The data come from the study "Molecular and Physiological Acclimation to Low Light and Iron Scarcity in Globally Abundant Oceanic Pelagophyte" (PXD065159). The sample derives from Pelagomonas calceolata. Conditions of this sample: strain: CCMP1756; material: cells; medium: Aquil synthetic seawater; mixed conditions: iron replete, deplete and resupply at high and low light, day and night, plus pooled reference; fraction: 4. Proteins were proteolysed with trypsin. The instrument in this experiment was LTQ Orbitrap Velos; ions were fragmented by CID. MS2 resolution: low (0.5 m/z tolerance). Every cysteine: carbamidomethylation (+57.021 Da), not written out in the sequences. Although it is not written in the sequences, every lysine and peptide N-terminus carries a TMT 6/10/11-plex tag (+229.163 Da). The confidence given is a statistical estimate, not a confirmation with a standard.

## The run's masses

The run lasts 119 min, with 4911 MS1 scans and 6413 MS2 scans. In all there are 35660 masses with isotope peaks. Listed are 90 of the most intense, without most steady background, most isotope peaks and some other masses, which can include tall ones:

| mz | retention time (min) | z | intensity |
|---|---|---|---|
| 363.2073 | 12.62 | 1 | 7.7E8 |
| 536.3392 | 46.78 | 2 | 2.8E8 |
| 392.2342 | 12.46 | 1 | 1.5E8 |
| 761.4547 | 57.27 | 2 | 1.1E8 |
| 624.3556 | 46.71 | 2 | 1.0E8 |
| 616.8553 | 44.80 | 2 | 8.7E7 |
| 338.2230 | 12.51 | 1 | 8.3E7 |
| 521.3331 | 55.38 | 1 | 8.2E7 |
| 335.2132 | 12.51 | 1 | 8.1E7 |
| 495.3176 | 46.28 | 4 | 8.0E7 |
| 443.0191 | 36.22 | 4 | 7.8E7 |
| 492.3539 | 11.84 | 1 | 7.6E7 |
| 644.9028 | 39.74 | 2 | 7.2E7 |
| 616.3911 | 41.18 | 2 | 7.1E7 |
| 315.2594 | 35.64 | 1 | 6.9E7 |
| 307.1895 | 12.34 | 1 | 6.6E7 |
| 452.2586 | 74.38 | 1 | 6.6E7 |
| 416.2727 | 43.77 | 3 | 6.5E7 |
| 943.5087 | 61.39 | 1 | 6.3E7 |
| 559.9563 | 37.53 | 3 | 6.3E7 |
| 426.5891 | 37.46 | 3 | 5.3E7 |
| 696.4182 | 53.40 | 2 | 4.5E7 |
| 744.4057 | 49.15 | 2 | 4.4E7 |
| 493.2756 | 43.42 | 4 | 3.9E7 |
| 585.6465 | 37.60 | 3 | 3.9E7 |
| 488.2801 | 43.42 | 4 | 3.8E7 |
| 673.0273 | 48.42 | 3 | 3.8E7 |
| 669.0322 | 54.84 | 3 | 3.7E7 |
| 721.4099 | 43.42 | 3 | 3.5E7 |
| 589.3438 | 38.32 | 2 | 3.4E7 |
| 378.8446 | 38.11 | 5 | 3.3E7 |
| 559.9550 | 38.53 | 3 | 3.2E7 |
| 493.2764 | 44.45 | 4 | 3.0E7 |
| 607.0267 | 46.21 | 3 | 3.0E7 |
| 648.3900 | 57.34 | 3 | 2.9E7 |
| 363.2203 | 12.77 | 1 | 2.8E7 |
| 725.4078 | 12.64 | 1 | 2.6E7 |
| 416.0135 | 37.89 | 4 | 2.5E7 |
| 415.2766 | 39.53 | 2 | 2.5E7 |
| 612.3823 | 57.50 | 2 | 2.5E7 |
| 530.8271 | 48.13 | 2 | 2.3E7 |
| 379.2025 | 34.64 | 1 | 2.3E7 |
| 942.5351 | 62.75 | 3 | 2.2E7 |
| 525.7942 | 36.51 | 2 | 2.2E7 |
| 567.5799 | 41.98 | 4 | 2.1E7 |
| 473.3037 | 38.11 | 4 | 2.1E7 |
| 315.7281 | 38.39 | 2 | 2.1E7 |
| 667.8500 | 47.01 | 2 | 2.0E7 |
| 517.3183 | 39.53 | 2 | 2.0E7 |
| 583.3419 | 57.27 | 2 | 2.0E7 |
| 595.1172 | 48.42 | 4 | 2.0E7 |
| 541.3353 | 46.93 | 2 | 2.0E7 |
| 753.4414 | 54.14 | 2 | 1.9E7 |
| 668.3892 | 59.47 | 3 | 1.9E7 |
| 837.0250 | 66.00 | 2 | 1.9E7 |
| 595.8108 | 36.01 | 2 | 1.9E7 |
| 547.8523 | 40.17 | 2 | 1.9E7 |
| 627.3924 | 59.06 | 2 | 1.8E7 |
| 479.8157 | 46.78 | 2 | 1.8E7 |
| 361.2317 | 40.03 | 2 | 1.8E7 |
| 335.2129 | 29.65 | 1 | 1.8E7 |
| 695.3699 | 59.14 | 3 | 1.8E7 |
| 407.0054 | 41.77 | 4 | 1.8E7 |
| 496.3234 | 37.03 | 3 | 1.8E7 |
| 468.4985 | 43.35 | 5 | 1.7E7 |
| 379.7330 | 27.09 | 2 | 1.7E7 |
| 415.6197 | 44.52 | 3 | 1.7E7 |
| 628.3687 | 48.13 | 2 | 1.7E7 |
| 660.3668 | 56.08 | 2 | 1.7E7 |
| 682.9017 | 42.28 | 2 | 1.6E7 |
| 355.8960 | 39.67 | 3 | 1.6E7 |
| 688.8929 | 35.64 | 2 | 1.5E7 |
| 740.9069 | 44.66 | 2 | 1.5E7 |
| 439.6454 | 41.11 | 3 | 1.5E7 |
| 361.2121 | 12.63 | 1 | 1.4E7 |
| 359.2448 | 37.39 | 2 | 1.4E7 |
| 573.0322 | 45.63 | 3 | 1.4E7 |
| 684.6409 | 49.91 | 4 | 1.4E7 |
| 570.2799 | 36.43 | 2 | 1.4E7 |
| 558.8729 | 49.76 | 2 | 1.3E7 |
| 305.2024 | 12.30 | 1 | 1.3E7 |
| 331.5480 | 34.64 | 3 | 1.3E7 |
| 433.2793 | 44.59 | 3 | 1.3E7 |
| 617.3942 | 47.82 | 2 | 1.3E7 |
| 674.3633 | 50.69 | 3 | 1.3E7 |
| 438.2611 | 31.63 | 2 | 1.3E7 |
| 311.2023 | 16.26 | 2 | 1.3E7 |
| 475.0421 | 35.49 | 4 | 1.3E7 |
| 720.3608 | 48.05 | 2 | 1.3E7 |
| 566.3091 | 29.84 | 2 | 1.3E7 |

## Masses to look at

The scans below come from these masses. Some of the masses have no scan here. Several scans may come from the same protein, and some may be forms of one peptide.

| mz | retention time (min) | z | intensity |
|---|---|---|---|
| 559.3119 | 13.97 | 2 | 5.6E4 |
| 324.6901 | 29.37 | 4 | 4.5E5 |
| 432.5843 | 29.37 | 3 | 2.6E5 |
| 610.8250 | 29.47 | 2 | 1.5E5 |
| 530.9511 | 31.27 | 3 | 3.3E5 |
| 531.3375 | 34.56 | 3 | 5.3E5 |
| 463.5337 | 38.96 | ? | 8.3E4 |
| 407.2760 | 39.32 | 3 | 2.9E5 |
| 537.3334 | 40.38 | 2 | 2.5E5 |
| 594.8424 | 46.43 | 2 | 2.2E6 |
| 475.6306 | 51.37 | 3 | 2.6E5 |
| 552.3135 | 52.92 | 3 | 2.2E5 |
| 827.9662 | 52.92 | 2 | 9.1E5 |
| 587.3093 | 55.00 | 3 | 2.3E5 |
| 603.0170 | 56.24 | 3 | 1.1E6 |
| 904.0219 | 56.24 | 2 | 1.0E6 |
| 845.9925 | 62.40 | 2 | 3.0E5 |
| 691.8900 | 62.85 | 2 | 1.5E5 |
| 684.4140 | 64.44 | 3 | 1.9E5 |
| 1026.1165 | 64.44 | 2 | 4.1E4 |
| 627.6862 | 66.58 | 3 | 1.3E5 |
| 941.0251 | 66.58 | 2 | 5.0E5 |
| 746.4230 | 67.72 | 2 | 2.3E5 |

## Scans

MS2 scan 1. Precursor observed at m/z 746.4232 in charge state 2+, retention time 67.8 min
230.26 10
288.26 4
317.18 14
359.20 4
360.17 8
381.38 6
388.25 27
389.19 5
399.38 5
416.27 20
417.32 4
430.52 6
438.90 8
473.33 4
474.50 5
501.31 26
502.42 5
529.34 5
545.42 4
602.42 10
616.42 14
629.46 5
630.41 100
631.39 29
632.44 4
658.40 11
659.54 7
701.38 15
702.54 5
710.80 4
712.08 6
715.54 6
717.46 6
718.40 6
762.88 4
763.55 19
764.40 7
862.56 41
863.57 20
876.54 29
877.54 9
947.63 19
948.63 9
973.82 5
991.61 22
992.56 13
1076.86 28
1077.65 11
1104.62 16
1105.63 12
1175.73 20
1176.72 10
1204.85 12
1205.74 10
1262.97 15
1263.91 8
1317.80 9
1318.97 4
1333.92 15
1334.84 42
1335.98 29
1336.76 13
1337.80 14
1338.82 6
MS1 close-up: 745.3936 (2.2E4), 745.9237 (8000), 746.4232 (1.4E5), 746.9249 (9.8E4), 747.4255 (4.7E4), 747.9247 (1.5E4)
Putative IDs:
* SALEVFAEQLR 99%
Source protein: RNA helicase (PCAL00307_LOCUS10547, A0A7S3ZVM0)
Fragment annotation:
288.26: y2
416.27: y3
545.42: y4
616.42: y5
763.55: y6
862.56: y7
991.61: y8
1104.62: y9
1175.73: y10
317.18: b1
388.25: b2
501.31: b3
630.41: b4
876.54: b6
947.63: b7
1076.86: b8
1204.85: b9
1317.80: b10
399.38: y3-NH3
360.17: a2
473.33: a3
602.42: a4
389.19: b2 M+1
417.32: y3 M+1
502.42: b3 M+1
631.39: b4 M+1
764.40: y6 M+1
863.57: y7 M+1
877.54: b6 M+1
948.63: b7 M+1
992.56: y8 M+1
1105.63: y9 M+1
1176.72: y10 M+1
1205.74: b9 M+1
1318.97: b10 M+1

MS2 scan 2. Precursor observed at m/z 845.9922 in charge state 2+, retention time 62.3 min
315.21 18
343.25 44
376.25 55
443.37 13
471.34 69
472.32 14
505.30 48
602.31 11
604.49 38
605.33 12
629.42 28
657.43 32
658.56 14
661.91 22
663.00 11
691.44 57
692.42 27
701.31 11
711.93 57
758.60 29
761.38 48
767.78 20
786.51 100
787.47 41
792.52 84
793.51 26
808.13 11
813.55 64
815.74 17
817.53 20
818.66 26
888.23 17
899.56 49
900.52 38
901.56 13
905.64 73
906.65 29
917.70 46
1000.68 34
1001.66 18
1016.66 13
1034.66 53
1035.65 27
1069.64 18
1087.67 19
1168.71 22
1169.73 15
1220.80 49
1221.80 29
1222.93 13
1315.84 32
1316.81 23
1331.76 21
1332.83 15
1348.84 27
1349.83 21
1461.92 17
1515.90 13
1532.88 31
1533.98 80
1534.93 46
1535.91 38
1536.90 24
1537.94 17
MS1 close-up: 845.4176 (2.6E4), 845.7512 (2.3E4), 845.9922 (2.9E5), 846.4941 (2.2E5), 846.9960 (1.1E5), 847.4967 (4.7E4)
Putative IDs:
* LQWELTSVEK 99%
Source protein: Protoporphyrinogen oxidase (PCAL00307_LOCUS19627, A0A7S4A5K4)
Fragment annotation:
376.25: y1
505.30: y2
604.49: y3
691.44: y4
792.52: y5
905.64: y6
1034.66: y7
1220.80: y8
1348.84: y9
343.25: b1
471.34: b2
657.43: b3
786.51: b4
899.56: b5
1000.68: b6
1087.67: b7
1315.84: b9
1016.66: y7-H2O
1331.76: y9-NH3
1069.64: b7-H2O
1168.71: b8-H2O
315.21: a1
443.37: a2
629.42: a3
472.32: b2 M+1
605.33: y3 M+1
658.56: b3 M+1
692.42: y4 M+1
787.47: b4 M+1
793.51: y5 M+1
906.65: y6 M+1
1001.66: b6 M+1
1035.65: y7 M+1
1221.80: y8 M+1
1316.81: b9 M+1
1332.83: y9-NH3 M+1
1349.83: y9 M+1

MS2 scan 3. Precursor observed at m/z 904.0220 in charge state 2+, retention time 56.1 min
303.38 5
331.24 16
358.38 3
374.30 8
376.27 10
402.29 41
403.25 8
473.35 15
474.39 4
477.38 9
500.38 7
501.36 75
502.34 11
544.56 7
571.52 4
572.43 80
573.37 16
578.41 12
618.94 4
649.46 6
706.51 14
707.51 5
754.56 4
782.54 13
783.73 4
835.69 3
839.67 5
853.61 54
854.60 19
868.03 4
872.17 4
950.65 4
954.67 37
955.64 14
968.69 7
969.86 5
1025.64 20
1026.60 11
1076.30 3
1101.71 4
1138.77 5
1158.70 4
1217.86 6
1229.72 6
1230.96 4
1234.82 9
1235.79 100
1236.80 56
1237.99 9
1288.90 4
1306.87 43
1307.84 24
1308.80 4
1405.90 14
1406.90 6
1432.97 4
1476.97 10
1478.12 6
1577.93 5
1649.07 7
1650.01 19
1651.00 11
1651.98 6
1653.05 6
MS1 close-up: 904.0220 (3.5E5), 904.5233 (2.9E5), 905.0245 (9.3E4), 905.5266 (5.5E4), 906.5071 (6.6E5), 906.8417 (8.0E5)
Putative IDs:
* TAVAPLGDFGATTK 99%
Source protein: Acyl-coenzyme A dehydrogenase (PCAL00307_LOCUS9103, A0A7S3ZTP2)
Fragment annotation:
376.27: y1
477.38: y2
578.41: y3
649.46: y4
706.51: y5
853.61: y6
968.69: y7
1025.64: y8
1138.77: y9
1235.79: y10
1306.87: y11
1405.90: y12
1476.97: y13
331.24: b1
402.29: b2
501.36: b3
572.43: b4
782.54: b6
839.67: b7
954.67: b8
1101.71: b9
1158.70: b10
1229.72: b11
358.38: y1-H2O
835.69: y6-H2O
950.65: y7-H2O
1217.86: y10-H2O
1288.90: y11-H2O
303.38: a1
374.30: a2
473.35: a3
544.56: a4
754.56: a6
403.25: b2 M+1
502.34: b3 M+1
573.37: b4 M+1
707.51: y5 M+1
783.73: b6 M+1
854.60: y6 M+1
955.64: b8 M+1
969.86: y7 M+1
1026.60: y8 M+1
1236.80: y10 M+1
1307.84: y11 M+1
1406.90: y12 M+1
1478.12: y13 M+1

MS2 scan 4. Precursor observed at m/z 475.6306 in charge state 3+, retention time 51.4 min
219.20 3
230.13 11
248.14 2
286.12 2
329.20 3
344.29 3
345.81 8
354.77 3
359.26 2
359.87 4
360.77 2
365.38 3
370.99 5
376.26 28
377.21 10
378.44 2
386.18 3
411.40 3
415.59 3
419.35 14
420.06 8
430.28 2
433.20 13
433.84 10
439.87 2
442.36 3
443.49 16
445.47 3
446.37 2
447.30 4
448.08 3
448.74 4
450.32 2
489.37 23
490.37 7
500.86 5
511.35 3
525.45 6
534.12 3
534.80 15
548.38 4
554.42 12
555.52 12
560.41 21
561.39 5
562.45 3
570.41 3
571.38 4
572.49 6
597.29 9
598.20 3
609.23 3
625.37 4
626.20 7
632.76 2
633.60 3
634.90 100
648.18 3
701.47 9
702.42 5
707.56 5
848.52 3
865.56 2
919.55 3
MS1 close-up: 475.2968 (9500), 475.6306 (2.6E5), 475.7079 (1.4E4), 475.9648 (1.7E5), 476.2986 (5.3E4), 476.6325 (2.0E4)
Putative IDs:
* RQGFFALK 99%
Source protein: Acyl-coenzyme A dehydrogenase (PCAL00307_LOCUS9103, A0A7S3ZTP2)
Fragment annotation:
376.26: y1
489.37: y2
560.41: y3
707.56: y4
386.18: b1
571.38: b3
865.56: b5
433.20: b5 2+
554.42: b3-NH3
377.21: y1 M+1
490.37: y2 M+1
561.39: y3 M+1

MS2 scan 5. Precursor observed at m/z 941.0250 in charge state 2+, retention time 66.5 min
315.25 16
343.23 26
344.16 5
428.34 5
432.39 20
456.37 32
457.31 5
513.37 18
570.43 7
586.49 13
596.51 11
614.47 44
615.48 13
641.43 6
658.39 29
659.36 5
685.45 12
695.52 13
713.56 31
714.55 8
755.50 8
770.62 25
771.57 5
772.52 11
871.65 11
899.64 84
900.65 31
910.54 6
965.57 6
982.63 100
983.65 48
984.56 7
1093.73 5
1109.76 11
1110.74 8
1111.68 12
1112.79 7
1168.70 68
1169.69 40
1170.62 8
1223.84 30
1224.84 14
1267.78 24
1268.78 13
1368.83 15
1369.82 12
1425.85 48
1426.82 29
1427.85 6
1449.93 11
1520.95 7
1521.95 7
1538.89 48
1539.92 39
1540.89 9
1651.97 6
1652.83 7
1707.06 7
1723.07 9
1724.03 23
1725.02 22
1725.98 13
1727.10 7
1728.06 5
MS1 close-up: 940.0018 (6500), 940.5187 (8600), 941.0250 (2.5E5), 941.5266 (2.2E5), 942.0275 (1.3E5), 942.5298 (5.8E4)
Putative IDs:
* ILGTVGEPINPEAWR 99%
Source protein: Acetyl-coenzyme A synthetase (PCAL00307_LOCUS9557, A0A7S4E786)
Fragment annotation:
432.39: y3
658.39: y5
772.52: y6
982.63: y8
1111.68: y9
1168.70: y10
1267.78: y11
1368.83: y12
1425.85: y13
1538.89: y14
456.37: b2
513.37: b3
614.47: b4
713.56: b5
770.62: b6
899.64: b7
1109.76: b9
1223.84: b10
1449.93: b12
1707.06: b14
641.43: y5-NH3
755.50: y6-NH3
965.57: y8-NH3
1093.73: y9-H2O
596.51: b4-H2O
695.52: b5-H2O
315.25: a1
428.34: a2
586.49: a4
871.65: a7
343.23: b1 or y2-H2O
457.31: b2 M+1
615.48: b4 M+1
659.36: y5 M+1
714.55: b5 M+1
771.57: b6 M+1
900.65: b7 M+1
983.65: y8 M+1
1110.74: b9 M+1
1112.79: y9 M+1
1169.69: y10 M+1
1224.84: b10 M+1
1268.78: y11 M+1
1369.82: y12 M+1
1426.82: y13 M+1
1539.92: y14 M+1

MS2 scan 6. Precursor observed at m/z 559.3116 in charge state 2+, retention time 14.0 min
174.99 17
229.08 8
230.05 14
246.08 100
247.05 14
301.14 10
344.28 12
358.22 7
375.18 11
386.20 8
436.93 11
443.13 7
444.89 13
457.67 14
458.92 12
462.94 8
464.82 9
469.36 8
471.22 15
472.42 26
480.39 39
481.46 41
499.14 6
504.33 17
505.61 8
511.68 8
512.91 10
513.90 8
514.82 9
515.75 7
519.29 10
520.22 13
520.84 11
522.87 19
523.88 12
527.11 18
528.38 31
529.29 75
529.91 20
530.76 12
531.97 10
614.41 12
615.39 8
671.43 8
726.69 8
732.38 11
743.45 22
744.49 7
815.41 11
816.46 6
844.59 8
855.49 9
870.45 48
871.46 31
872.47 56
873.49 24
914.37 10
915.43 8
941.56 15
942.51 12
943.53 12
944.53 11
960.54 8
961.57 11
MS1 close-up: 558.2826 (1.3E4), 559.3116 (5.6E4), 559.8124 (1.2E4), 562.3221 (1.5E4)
Putative IDs:
* RVEEEAR 50%
* another sequence or form 50%
Source protein: RNA helicase (PCAL00307_LOCUS10547, A0A7S3ZVM0), if the peptide is right
Fragment annotation:
174.99: y1
246.08: y2
375.18: y3
504.33: y4
732.38: y6
386.20: b1
614.41: b3
743.45: b4
872.47: b5
943.53: b6
855.49: b5-NH3
744.49: b4 M+1
873.49: b5 M+1

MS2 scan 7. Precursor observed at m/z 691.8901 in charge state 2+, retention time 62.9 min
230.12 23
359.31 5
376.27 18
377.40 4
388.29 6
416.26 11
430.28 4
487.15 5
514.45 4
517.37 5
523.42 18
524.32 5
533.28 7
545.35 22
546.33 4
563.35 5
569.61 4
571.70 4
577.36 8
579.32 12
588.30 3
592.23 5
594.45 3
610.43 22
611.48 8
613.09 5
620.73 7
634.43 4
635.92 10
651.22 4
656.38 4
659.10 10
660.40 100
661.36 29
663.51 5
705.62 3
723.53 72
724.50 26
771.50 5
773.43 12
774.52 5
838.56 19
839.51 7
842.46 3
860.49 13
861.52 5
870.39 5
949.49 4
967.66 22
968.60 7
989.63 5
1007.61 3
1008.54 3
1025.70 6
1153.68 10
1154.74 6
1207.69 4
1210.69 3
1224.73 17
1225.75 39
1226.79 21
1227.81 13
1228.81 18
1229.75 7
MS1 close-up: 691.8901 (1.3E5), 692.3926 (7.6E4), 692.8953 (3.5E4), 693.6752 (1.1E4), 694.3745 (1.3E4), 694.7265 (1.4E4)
Putative IDs:
* WEDLSFK 99%
Source protein: Plastid lipid-associated protein/fibrillin conserved domain-containing protein (PCAL00307_LOCUS12743, A0A7S3ZXW2)
Fragment annotation:
376.27: y1
523.42: y2
610.43: y3
723.53: y4
838.56: y5
967.66: y6
416.26: b1
545.35: b2
660.40: b3
773.43: b4
860.49: b5
1007.61: b6
359.31: y1-NH3
949.49: y6-H2O
842.46: b5-H2O
989.63: b6-H2O
388.29: a1
517.37: a2
377.40: y1 M+1
524.32: y2 M+1
546.33: b2 M+1
611.48: y3 M+1
661.36: b3 M+1
724.50: y4 M+1
774.52: b4 M+1
839.51: y5 M+1
861.52: b5 M+1
968.60: y6 M+1

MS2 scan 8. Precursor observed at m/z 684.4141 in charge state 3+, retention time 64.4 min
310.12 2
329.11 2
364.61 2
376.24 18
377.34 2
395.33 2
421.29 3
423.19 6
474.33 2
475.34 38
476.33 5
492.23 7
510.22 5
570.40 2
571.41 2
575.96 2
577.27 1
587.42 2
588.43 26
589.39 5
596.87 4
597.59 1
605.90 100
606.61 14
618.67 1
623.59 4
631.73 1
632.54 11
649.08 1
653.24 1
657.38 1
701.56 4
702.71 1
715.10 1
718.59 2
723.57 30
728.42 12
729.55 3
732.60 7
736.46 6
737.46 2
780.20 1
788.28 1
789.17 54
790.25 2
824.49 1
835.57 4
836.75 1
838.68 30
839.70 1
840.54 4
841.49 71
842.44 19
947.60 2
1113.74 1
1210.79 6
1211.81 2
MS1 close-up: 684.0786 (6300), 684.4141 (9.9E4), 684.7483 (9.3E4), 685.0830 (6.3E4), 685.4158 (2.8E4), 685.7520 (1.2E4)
Putative IDs:
* AANNGALPPDLSLIVK 99%
Source protein: Cytochrome c domain-containing protein (PECAL_1P31610, A0A8J2WYD8)
Fragment annotation:
376.24: y1
475.34: y2
588.43: y3
701.56: y4
1113.74: y8
1210.79: y9
605.90: y9 2+
840.54: y14 2+
728.42: b6
841.49: b7
421.29: b7 2+
632.54: b11 2+
732.60: b13 2+
789.17: b14 2+
838.68: b15 2+
596.87: y9-H2O 2+
623.59: b11-H2O 2+
723.57: b13-H2O 2+
377.34: y1 M+1
476.33: y2 M+1
589.39: y3 M+1
702.71: y4 M+1
729.55: b6 M+1
842.44: b7 M+1
1211.81: y9 M+1

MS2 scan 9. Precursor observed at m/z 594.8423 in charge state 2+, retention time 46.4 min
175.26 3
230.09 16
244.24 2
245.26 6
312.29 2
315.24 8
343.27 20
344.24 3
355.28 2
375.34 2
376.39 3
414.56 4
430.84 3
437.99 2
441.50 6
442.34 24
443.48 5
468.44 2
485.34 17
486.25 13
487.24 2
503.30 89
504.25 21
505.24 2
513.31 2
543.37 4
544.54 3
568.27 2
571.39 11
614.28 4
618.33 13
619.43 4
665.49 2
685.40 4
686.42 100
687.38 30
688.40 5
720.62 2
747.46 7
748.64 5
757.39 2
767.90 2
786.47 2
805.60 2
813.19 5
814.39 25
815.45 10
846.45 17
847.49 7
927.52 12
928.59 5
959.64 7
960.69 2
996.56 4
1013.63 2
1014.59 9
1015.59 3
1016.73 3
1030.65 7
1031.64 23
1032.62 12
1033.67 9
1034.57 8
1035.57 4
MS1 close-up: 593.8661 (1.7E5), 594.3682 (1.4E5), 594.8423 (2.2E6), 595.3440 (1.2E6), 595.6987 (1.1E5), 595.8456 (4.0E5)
Putative IDs:
* LVEDQLSR 99%
Source protein: Uncharacterized protein (PCAL00307_LOCUS17706, A0A7S4A3C7)
Fragment annotation:
175.26: y1
375.34: y3
503.30: y4
618.33: y5
747.46: y6
846.45: y7
343.27: b1
442.34: b2
571.39: b3
686.42: b4
814.39: b5
927.52: b6
1014.59: b7
485.34: y4-H2O
996.56: b7-H2O
315.24: a1
543.37: a3
443.48: b2 M+1
504.25: y4 M+1
619.43: y5 M+1
687.38: b4 M+1
815.45: b5 M+1
847.49: y7 M+1
928.59: b6 M+1
1015.59: b7 M+1

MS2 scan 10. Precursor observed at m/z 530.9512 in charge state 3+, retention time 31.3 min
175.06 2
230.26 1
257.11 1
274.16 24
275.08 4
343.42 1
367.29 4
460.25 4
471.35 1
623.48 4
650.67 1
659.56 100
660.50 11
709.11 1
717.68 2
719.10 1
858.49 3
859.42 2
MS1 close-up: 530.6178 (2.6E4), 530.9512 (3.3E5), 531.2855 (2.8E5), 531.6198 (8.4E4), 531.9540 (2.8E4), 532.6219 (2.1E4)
Putative IDs:
* LQGGGTDSTRDVR 90%
Source protein: Signal recognition particle SRP54 subunit M-domain domain-containing protein (PCAL00307_LOCUS2129, A0A7S4E2X1)
Fragment annotation:
274.16: y2
367.29: y6 2+
471.35: b2
858.49: b7
659.56: b11 2+
859.42: b7 M+1

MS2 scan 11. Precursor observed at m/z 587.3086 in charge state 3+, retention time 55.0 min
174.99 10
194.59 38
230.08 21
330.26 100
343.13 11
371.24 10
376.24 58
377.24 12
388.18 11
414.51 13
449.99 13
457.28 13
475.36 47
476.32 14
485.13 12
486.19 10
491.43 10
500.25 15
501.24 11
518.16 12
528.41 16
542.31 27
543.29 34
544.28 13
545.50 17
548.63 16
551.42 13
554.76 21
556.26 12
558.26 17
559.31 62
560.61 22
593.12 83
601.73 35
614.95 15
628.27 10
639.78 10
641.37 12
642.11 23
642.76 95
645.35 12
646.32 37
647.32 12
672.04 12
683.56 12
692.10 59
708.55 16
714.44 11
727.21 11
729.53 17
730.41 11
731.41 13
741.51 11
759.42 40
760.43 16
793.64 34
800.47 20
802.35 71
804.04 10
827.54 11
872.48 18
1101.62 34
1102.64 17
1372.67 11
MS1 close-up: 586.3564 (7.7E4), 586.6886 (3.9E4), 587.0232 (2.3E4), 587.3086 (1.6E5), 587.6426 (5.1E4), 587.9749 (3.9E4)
Putative IDs:
* DVDSILNDVGDGRR 98%
Source protein: EF-hand domain-containing protein (PCAL00307_LOCUS4223, A0A7S4E4C7)
Fragment annotation:
174.99: y1
194.59: y3 2+
330.26: y6 2+
558.26: y10 2+
601.73: y11 2+
708.55: y13 2+
559.31: b3
646.32: b4
759.42: b5
872.48: b6
1101.62: b8
551.42: b8 2+
1372.67: b11
793.64: b13 2+
371.24: y3-NH3
543.29: y5-NH3
641.37: y6-H2O
628.27: b4-H2O
731.41: a5
388.18: y3 or y7 2+
544.28: y5-NH3 M+1
647.32: b4 M+1
760.43: b5 M+1
1102.64: b8 M+1

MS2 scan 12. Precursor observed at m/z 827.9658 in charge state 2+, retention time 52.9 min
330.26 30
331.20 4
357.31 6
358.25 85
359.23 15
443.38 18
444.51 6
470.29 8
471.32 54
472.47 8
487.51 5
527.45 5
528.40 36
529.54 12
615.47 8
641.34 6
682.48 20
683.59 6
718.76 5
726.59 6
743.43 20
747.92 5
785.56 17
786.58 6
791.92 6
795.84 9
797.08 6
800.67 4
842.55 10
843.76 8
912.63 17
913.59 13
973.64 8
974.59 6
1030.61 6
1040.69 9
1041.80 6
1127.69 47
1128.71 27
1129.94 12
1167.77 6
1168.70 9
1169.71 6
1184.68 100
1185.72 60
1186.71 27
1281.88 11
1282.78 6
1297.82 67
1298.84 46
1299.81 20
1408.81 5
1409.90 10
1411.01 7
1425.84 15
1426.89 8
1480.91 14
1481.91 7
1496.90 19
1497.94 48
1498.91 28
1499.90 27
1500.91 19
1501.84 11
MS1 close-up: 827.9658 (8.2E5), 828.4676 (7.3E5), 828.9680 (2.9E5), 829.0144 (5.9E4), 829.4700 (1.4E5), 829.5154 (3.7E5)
Putative IDs:
* QIGPGMVQQLQAR 99%
Source protein: J domain-containing protein (PECAL_4P14430, A0A8J2SVN3)
Fragment annotation:
615.47: y5
743.43: y6
842.55: y7
973.64: y8
1030.61: y9
1127.69: y10
1184.68: y11
1297.82: y12
358.25: b1
471.32: b2
528.40: b3
682.48: b5
912.63: b7
1040.69: b8
1168.70: b9
1281.88: b10
1409.90: b11
1480.91: b12
357.31: y3-NH3
470.29: y4-NH3
726.59: y6-NH3
1167.77: y11-NH3
330.26: a1
443.38: a2
785.56: a6
359.23: b1 M+1
472.47: b2 M+1
529.54: b3 M+1
683.59: b5 M+1
974.59: y8 M+1
1041.80: b8 M+1
1128.71: y10 M+1
1169.71: b9 M+1
1185.72: y11 M+1
1282.78: b10 M+1
1298.84: y12 M+1
1411.01: b11 M+1
1481.91: b12 M+1

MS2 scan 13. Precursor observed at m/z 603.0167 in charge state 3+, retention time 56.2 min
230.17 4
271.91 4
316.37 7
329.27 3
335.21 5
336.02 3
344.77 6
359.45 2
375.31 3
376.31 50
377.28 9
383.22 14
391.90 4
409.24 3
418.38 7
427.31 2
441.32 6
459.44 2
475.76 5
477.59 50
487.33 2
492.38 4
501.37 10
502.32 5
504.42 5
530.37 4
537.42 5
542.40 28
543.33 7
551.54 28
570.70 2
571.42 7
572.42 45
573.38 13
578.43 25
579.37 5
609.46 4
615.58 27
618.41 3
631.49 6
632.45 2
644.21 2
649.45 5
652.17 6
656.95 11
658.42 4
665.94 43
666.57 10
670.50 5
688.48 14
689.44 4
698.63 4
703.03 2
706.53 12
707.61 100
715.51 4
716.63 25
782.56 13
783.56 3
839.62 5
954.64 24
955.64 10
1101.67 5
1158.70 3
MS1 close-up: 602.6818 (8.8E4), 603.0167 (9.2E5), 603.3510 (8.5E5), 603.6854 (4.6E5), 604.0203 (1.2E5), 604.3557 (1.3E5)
The same neutral mass as scan 3, at another charge and at about the same time. Shared peaks include scan 3's b7, b8, b9, b10, y1, y3, y4 and y5.
Putative IDs:
* TAVAPLGDFGATTK 99%
Source protein: Acyl-coenzyme A dehydrogenase (PCAL00307_LOCUS9103, A0A7S3ZTP2)
Fragment annotation:
376.31: y1
578.43: y3
649.45: y4
706.53: y5
427.31: y6 2+
618.41: y10 2+
501.37: b3
572.42: b4
782.56: b6
839.62: b7
954.64: b8
1101.67: b9
551.54: b9 2+
1158.70: b10
615.58: b11 2+
665.94: b12 2+
716.63: b13 2+
459.44: y2-H2O
631.49: y4-H2O
688.48: y5-H2O
542.40: b9-H2O 2+
656.95: b12-H2O 2+
707.61: b13-H2O 2+
477.59: b8 2+ or y2
377.28: y1 M+1
502.32: b3 M+1
573.38: b4 M+1
579.37: y3 M+1
783.56: b6 M+1
955.64: b8 M+1

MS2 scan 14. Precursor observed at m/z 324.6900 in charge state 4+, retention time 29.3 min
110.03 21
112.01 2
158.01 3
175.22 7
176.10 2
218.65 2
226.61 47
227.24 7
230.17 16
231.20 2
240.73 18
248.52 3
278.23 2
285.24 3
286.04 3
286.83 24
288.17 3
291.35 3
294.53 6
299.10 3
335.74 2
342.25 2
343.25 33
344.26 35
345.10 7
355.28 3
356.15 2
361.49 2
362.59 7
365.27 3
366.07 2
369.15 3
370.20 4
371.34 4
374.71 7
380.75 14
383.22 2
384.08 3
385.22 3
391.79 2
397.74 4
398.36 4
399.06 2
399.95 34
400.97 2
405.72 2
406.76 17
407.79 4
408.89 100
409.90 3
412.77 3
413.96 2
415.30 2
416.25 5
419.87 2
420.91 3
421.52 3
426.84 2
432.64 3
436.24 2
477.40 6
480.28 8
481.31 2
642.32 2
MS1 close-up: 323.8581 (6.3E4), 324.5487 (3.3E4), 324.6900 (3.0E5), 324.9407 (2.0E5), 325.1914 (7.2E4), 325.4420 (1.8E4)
Putative IDs:
* LHEDRLQR 95%
Source protein: Acyl-coenzyme A dehydrogenase (PCAL00307_LOCUS9103, A0A7S3ZTP2)
Fragment annotation:
175.22: y1
416.25: y3
286.83: y4 2+
344.26: y5 2+
230.17: y5 3+
408.89: y6 2+
343.25: b1
480.28: b2
240.73: b2 2+
399.95: y6-H2O 2+
110.03: immonium H
481.31: b2 M+1

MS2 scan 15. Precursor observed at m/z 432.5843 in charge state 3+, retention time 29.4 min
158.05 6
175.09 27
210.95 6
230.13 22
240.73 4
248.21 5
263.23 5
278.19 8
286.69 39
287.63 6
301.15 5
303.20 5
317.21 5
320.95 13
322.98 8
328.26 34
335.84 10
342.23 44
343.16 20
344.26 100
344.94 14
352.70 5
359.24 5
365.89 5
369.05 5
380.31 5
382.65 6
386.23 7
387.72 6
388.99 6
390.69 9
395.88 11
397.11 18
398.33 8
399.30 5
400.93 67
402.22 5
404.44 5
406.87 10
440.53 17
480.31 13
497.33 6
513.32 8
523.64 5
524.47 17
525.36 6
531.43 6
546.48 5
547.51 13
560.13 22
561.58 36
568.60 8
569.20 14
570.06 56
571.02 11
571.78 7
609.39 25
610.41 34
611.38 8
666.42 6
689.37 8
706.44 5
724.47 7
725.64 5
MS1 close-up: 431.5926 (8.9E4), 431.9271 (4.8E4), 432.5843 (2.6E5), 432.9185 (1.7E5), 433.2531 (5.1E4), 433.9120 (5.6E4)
Same neutral mass as scan 14, in a different charge state and at about the same time. Recurring here: that scan's b2, y1, y4 2+, y5 2+ and y5 3+.
Putative IDs:
* LHEDRLQR 90%
Source protein: Acyl-coenzyme A dehydrogenase (PCAL00307_LOCUS9103, A0A7S3ZTP2)
Fragment annotation:
175.09: y1
303.20: y2
286.69: y4 2+
344.26: y5 2+
230.13: y5 3+
480.31: b2
609.39: b3
724.47: b4
497.33: b6 2+
561.58: b7 2+

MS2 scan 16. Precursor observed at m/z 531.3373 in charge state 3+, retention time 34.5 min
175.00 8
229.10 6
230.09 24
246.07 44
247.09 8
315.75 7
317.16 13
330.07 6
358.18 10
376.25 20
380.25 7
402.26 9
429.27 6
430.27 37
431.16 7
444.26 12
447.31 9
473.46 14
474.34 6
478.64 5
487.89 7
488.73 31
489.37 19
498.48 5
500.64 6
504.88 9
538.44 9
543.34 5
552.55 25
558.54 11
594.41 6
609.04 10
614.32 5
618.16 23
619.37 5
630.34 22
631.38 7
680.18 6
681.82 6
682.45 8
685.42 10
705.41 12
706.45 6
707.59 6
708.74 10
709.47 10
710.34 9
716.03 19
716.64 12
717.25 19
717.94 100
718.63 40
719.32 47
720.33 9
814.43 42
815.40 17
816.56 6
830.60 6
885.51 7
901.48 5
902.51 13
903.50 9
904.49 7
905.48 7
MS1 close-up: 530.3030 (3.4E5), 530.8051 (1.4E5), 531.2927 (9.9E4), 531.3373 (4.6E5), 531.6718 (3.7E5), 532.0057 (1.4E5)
Putative IDs:
* KATQSEIK 99%
Source protein: J domain-containing protein (PECAL_4P14430, A0A8J2SVN3)
Fragment annotation:
376.25: y1
489.37: y2
618.16: y3
705.41: y4
380.25: b3 2+
444.26: b4 2+
487.89: b5 2+
552.55: b6 2+
609.04: b7 2+
358.18: y1-H2O
630.34: a2
706.45: y4 M+1

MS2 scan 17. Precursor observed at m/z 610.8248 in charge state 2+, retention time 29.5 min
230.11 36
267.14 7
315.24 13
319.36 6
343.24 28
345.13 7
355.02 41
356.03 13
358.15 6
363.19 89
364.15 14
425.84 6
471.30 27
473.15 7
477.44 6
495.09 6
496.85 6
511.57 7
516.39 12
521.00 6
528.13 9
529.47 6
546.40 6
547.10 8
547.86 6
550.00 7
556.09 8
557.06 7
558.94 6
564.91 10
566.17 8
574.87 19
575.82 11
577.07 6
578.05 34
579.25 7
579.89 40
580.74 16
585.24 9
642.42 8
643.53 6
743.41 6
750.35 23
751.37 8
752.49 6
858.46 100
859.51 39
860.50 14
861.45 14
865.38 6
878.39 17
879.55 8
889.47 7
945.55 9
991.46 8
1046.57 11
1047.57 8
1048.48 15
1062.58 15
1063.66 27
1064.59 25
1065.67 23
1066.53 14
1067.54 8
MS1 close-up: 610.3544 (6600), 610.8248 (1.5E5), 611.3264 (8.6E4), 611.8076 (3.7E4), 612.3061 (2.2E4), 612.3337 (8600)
Putative IDs:
* LQGGGTDSTR 99%
Source protein: Signal recognition particle SRP54 subunit M-domain domain-containing protein (PCAL00307_LOCUS2129, A0A7S4E2X1)
Fragment annotation:
363.19: y3
750.35: y8
878.39: y9
343.24: b1
471.30: b2
585.24: b4
642.42: b5
743.41: b6
858.46: b7
945.55: b8
1046.57: b9
345.13: y3-H2O
861.45: y9-NH3
315.24: a1
364.15: y3 M+1
751.37: y8 M+1
859.51: b7 M+1
879.55: y9 M+1
1047.57: b9 M+1

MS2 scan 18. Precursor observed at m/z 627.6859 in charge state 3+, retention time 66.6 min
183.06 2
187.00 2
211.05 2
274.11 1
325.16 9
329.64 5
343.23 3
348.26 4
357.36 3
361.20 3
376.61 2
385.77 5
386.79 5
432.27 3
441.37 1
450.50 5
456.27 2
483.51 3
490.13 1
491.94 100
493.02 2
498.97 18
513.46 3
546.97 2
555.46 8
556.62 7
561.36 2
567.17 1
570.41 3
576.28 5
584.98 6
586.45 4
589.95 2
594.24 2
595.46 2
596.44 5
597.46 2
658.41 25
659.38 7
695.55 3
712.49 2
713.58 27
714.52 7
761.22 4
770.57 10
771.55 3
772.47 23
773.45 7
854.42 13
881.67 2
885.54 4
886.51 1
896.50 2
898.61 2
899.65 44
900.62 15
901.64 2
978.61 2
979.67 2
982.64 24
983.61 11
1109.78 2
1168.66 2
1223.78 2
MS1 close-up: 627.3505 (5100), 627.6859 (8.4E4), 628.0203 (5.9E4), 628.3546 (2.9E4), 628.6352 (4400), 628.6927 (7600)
The same neutral mass as scan 5, in a different charge state and at about the same time. The peaks in common include scan 5's b7, b9, b10, y3, y5, y6, y8 and y10.
Putative IDs:
* ILGTVGEPINPEAWR 99%
Source protein: Acetyl-coenzyme A synthetase (PCAL00307_LOCUS9557, A0A7S4E786)
Fragment annotation:
361.20: y2
432.27: y3
658.41: y5
772.47: y6
885.54: y7
982.64: y8
491.94: y8 2+
1168.66: y10
584.98: y10 2+
456.27: b2
513.46: b3
770.57: b6
899.65: b7
450.50: b7 2+
498.97: b8 2+
1109.78: b9
555.46: b9 2+
1223.78: b10
854.42: b14 2+
596.44: b4-H2O
695.55: b5-H2O
586.45: a4
713.58: b5 or y13 2+
597.46: b4-H2O M+1
659.38: y5 M+1
771.55: b6 M+1
773.45: y6 M+1
886.51: y7 M+1
900.62: b7 M+1
983.61: y8 M+1

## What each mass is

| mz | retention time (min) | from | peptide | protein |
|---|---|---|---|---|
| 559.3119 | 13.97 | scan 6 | RVEEEAR (uncertain) | RNA helicase (A0A7S3ZVM0), if the peptide is right |
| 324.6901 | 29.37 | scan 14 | LHEDRLQR | Acyl-coenzyme A dehydrogenase (A0A7S3ZTP2) |
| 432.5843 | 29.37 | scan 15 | LHEDRLQR | Acyl-coenzyme A dehydrogenase (A0A7S3ZTP2) |
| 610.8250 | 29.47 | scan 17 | LQGGGTDSTR | Signal recognition particle SRP54 subunit M-domain domain-containing protein (A0A7S4E2X1) |
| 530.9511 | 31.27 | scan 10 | LQGGGTDSTRDVR | Signal recognition particle SRP54 subunit M-domain domain-containing protein (A0A7S4E2X1) |
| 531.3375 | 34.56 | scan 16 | KATQSEIK | J domain-containing protein (A0A8J2SVN3) |
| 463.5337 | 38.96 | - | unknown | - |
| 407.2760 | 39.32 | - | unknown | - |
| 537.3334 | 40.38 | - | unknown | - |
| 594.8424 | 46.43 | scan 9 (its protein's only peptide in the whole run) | LVEDQLSR | Uncharacterized protein (A0A7S4A3C7) (rests on one peptide) |
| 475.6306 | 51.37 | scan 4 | RQGFFALK | Acyl-coenzyme A dehydrogenase (A0A7S3ZTP2) |
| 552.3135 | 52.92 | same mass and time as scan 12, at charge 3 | QIGPGMVQQLQAR | J domain-containing protein (A0A8J2SVN3) |
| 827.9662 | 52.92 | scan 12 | QIGPGMVQQLQAR | J domain-containing protein (A0A8J2SVN3) |
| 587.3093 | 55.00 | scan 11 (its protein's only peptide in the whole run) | DVDSILNDVGDGRR | EF-hand domain-containing protein (A0A7S4E4C7) (rests on one peptide) |
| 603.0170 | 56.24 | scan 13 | TAVAPLGDFGATTK | Acyl-coenzyme A dehydrogenase (A0A7S3ZTP2) |
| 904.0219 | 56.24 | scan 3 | TAVAPLGDFGATTK | Acyl-coenzyme A dehydrogenase (A0A7S3ZTP2) |
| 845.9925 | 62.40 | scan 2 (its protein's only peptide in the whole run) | LQWELTSVEK | Protoporphyrinogen oxidase (A0A7S4A5K4) (rests on one peptide) |
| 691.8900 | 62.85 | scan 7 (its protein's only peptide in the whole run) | WEDLSFK | Plastid lipid-associated protein/fibrillin conserved domain-containing protein (A0A7S3ZXW2) (rests on one peptide) |
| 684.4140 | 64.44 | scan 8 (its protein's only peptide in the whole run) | AANNGALPPDLSLIVK | Cytochrome c domain-containing protein (A0A8J2WYD8) (rests on one peptide) |
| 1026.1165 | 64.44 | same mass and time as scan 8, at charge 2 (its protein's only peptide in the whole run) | AANNGALPPDLSLIVK | Cytochrome c domain-containing protein (A0A8J2WYD8) (rests on one peptide) |
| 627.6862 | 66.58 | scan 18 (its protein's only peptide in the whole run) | ILGTVGEPINPEAWR | Acetyl-coenzyme A synthetase (A0A7S4E786) (rests on one peptide) |
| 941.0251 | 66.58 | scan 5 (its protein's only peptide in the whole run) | ILGTVGEPINPEAWR | Acetyl-coenzyme A synthetase (A0A7S4E786) (rests on one peptide) |
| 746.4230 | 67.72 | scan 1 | SALEVFAEQLR | RNA helicase (A0A7S3ZVM0) |

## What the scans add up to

- Scans 3, 4, 13, 14 and 15: 3 peptides of Acyl-coenzyme A dehydrogenase (PCAL00307_LOCUS9103, A0A7S3ZTP2). These scans cover residues 117-124, 536-543 and 643-656 of its 780 residues.
- Scans 10 and 17: 2 peptides of Signal recognition particle SRP54 subunit M-domain domain-containing protein (PCAL00307_LOCUS2129, A0A7S4E2X1). These scans cover residues 59-71 of its 241 residues.
- Scans 12 and 16: 2 peptides of J domain-containing protein (PECAL_4P14430, A0A8J2SVN3). These scans cover residues 299-306 and 435-447 of its 665 residues.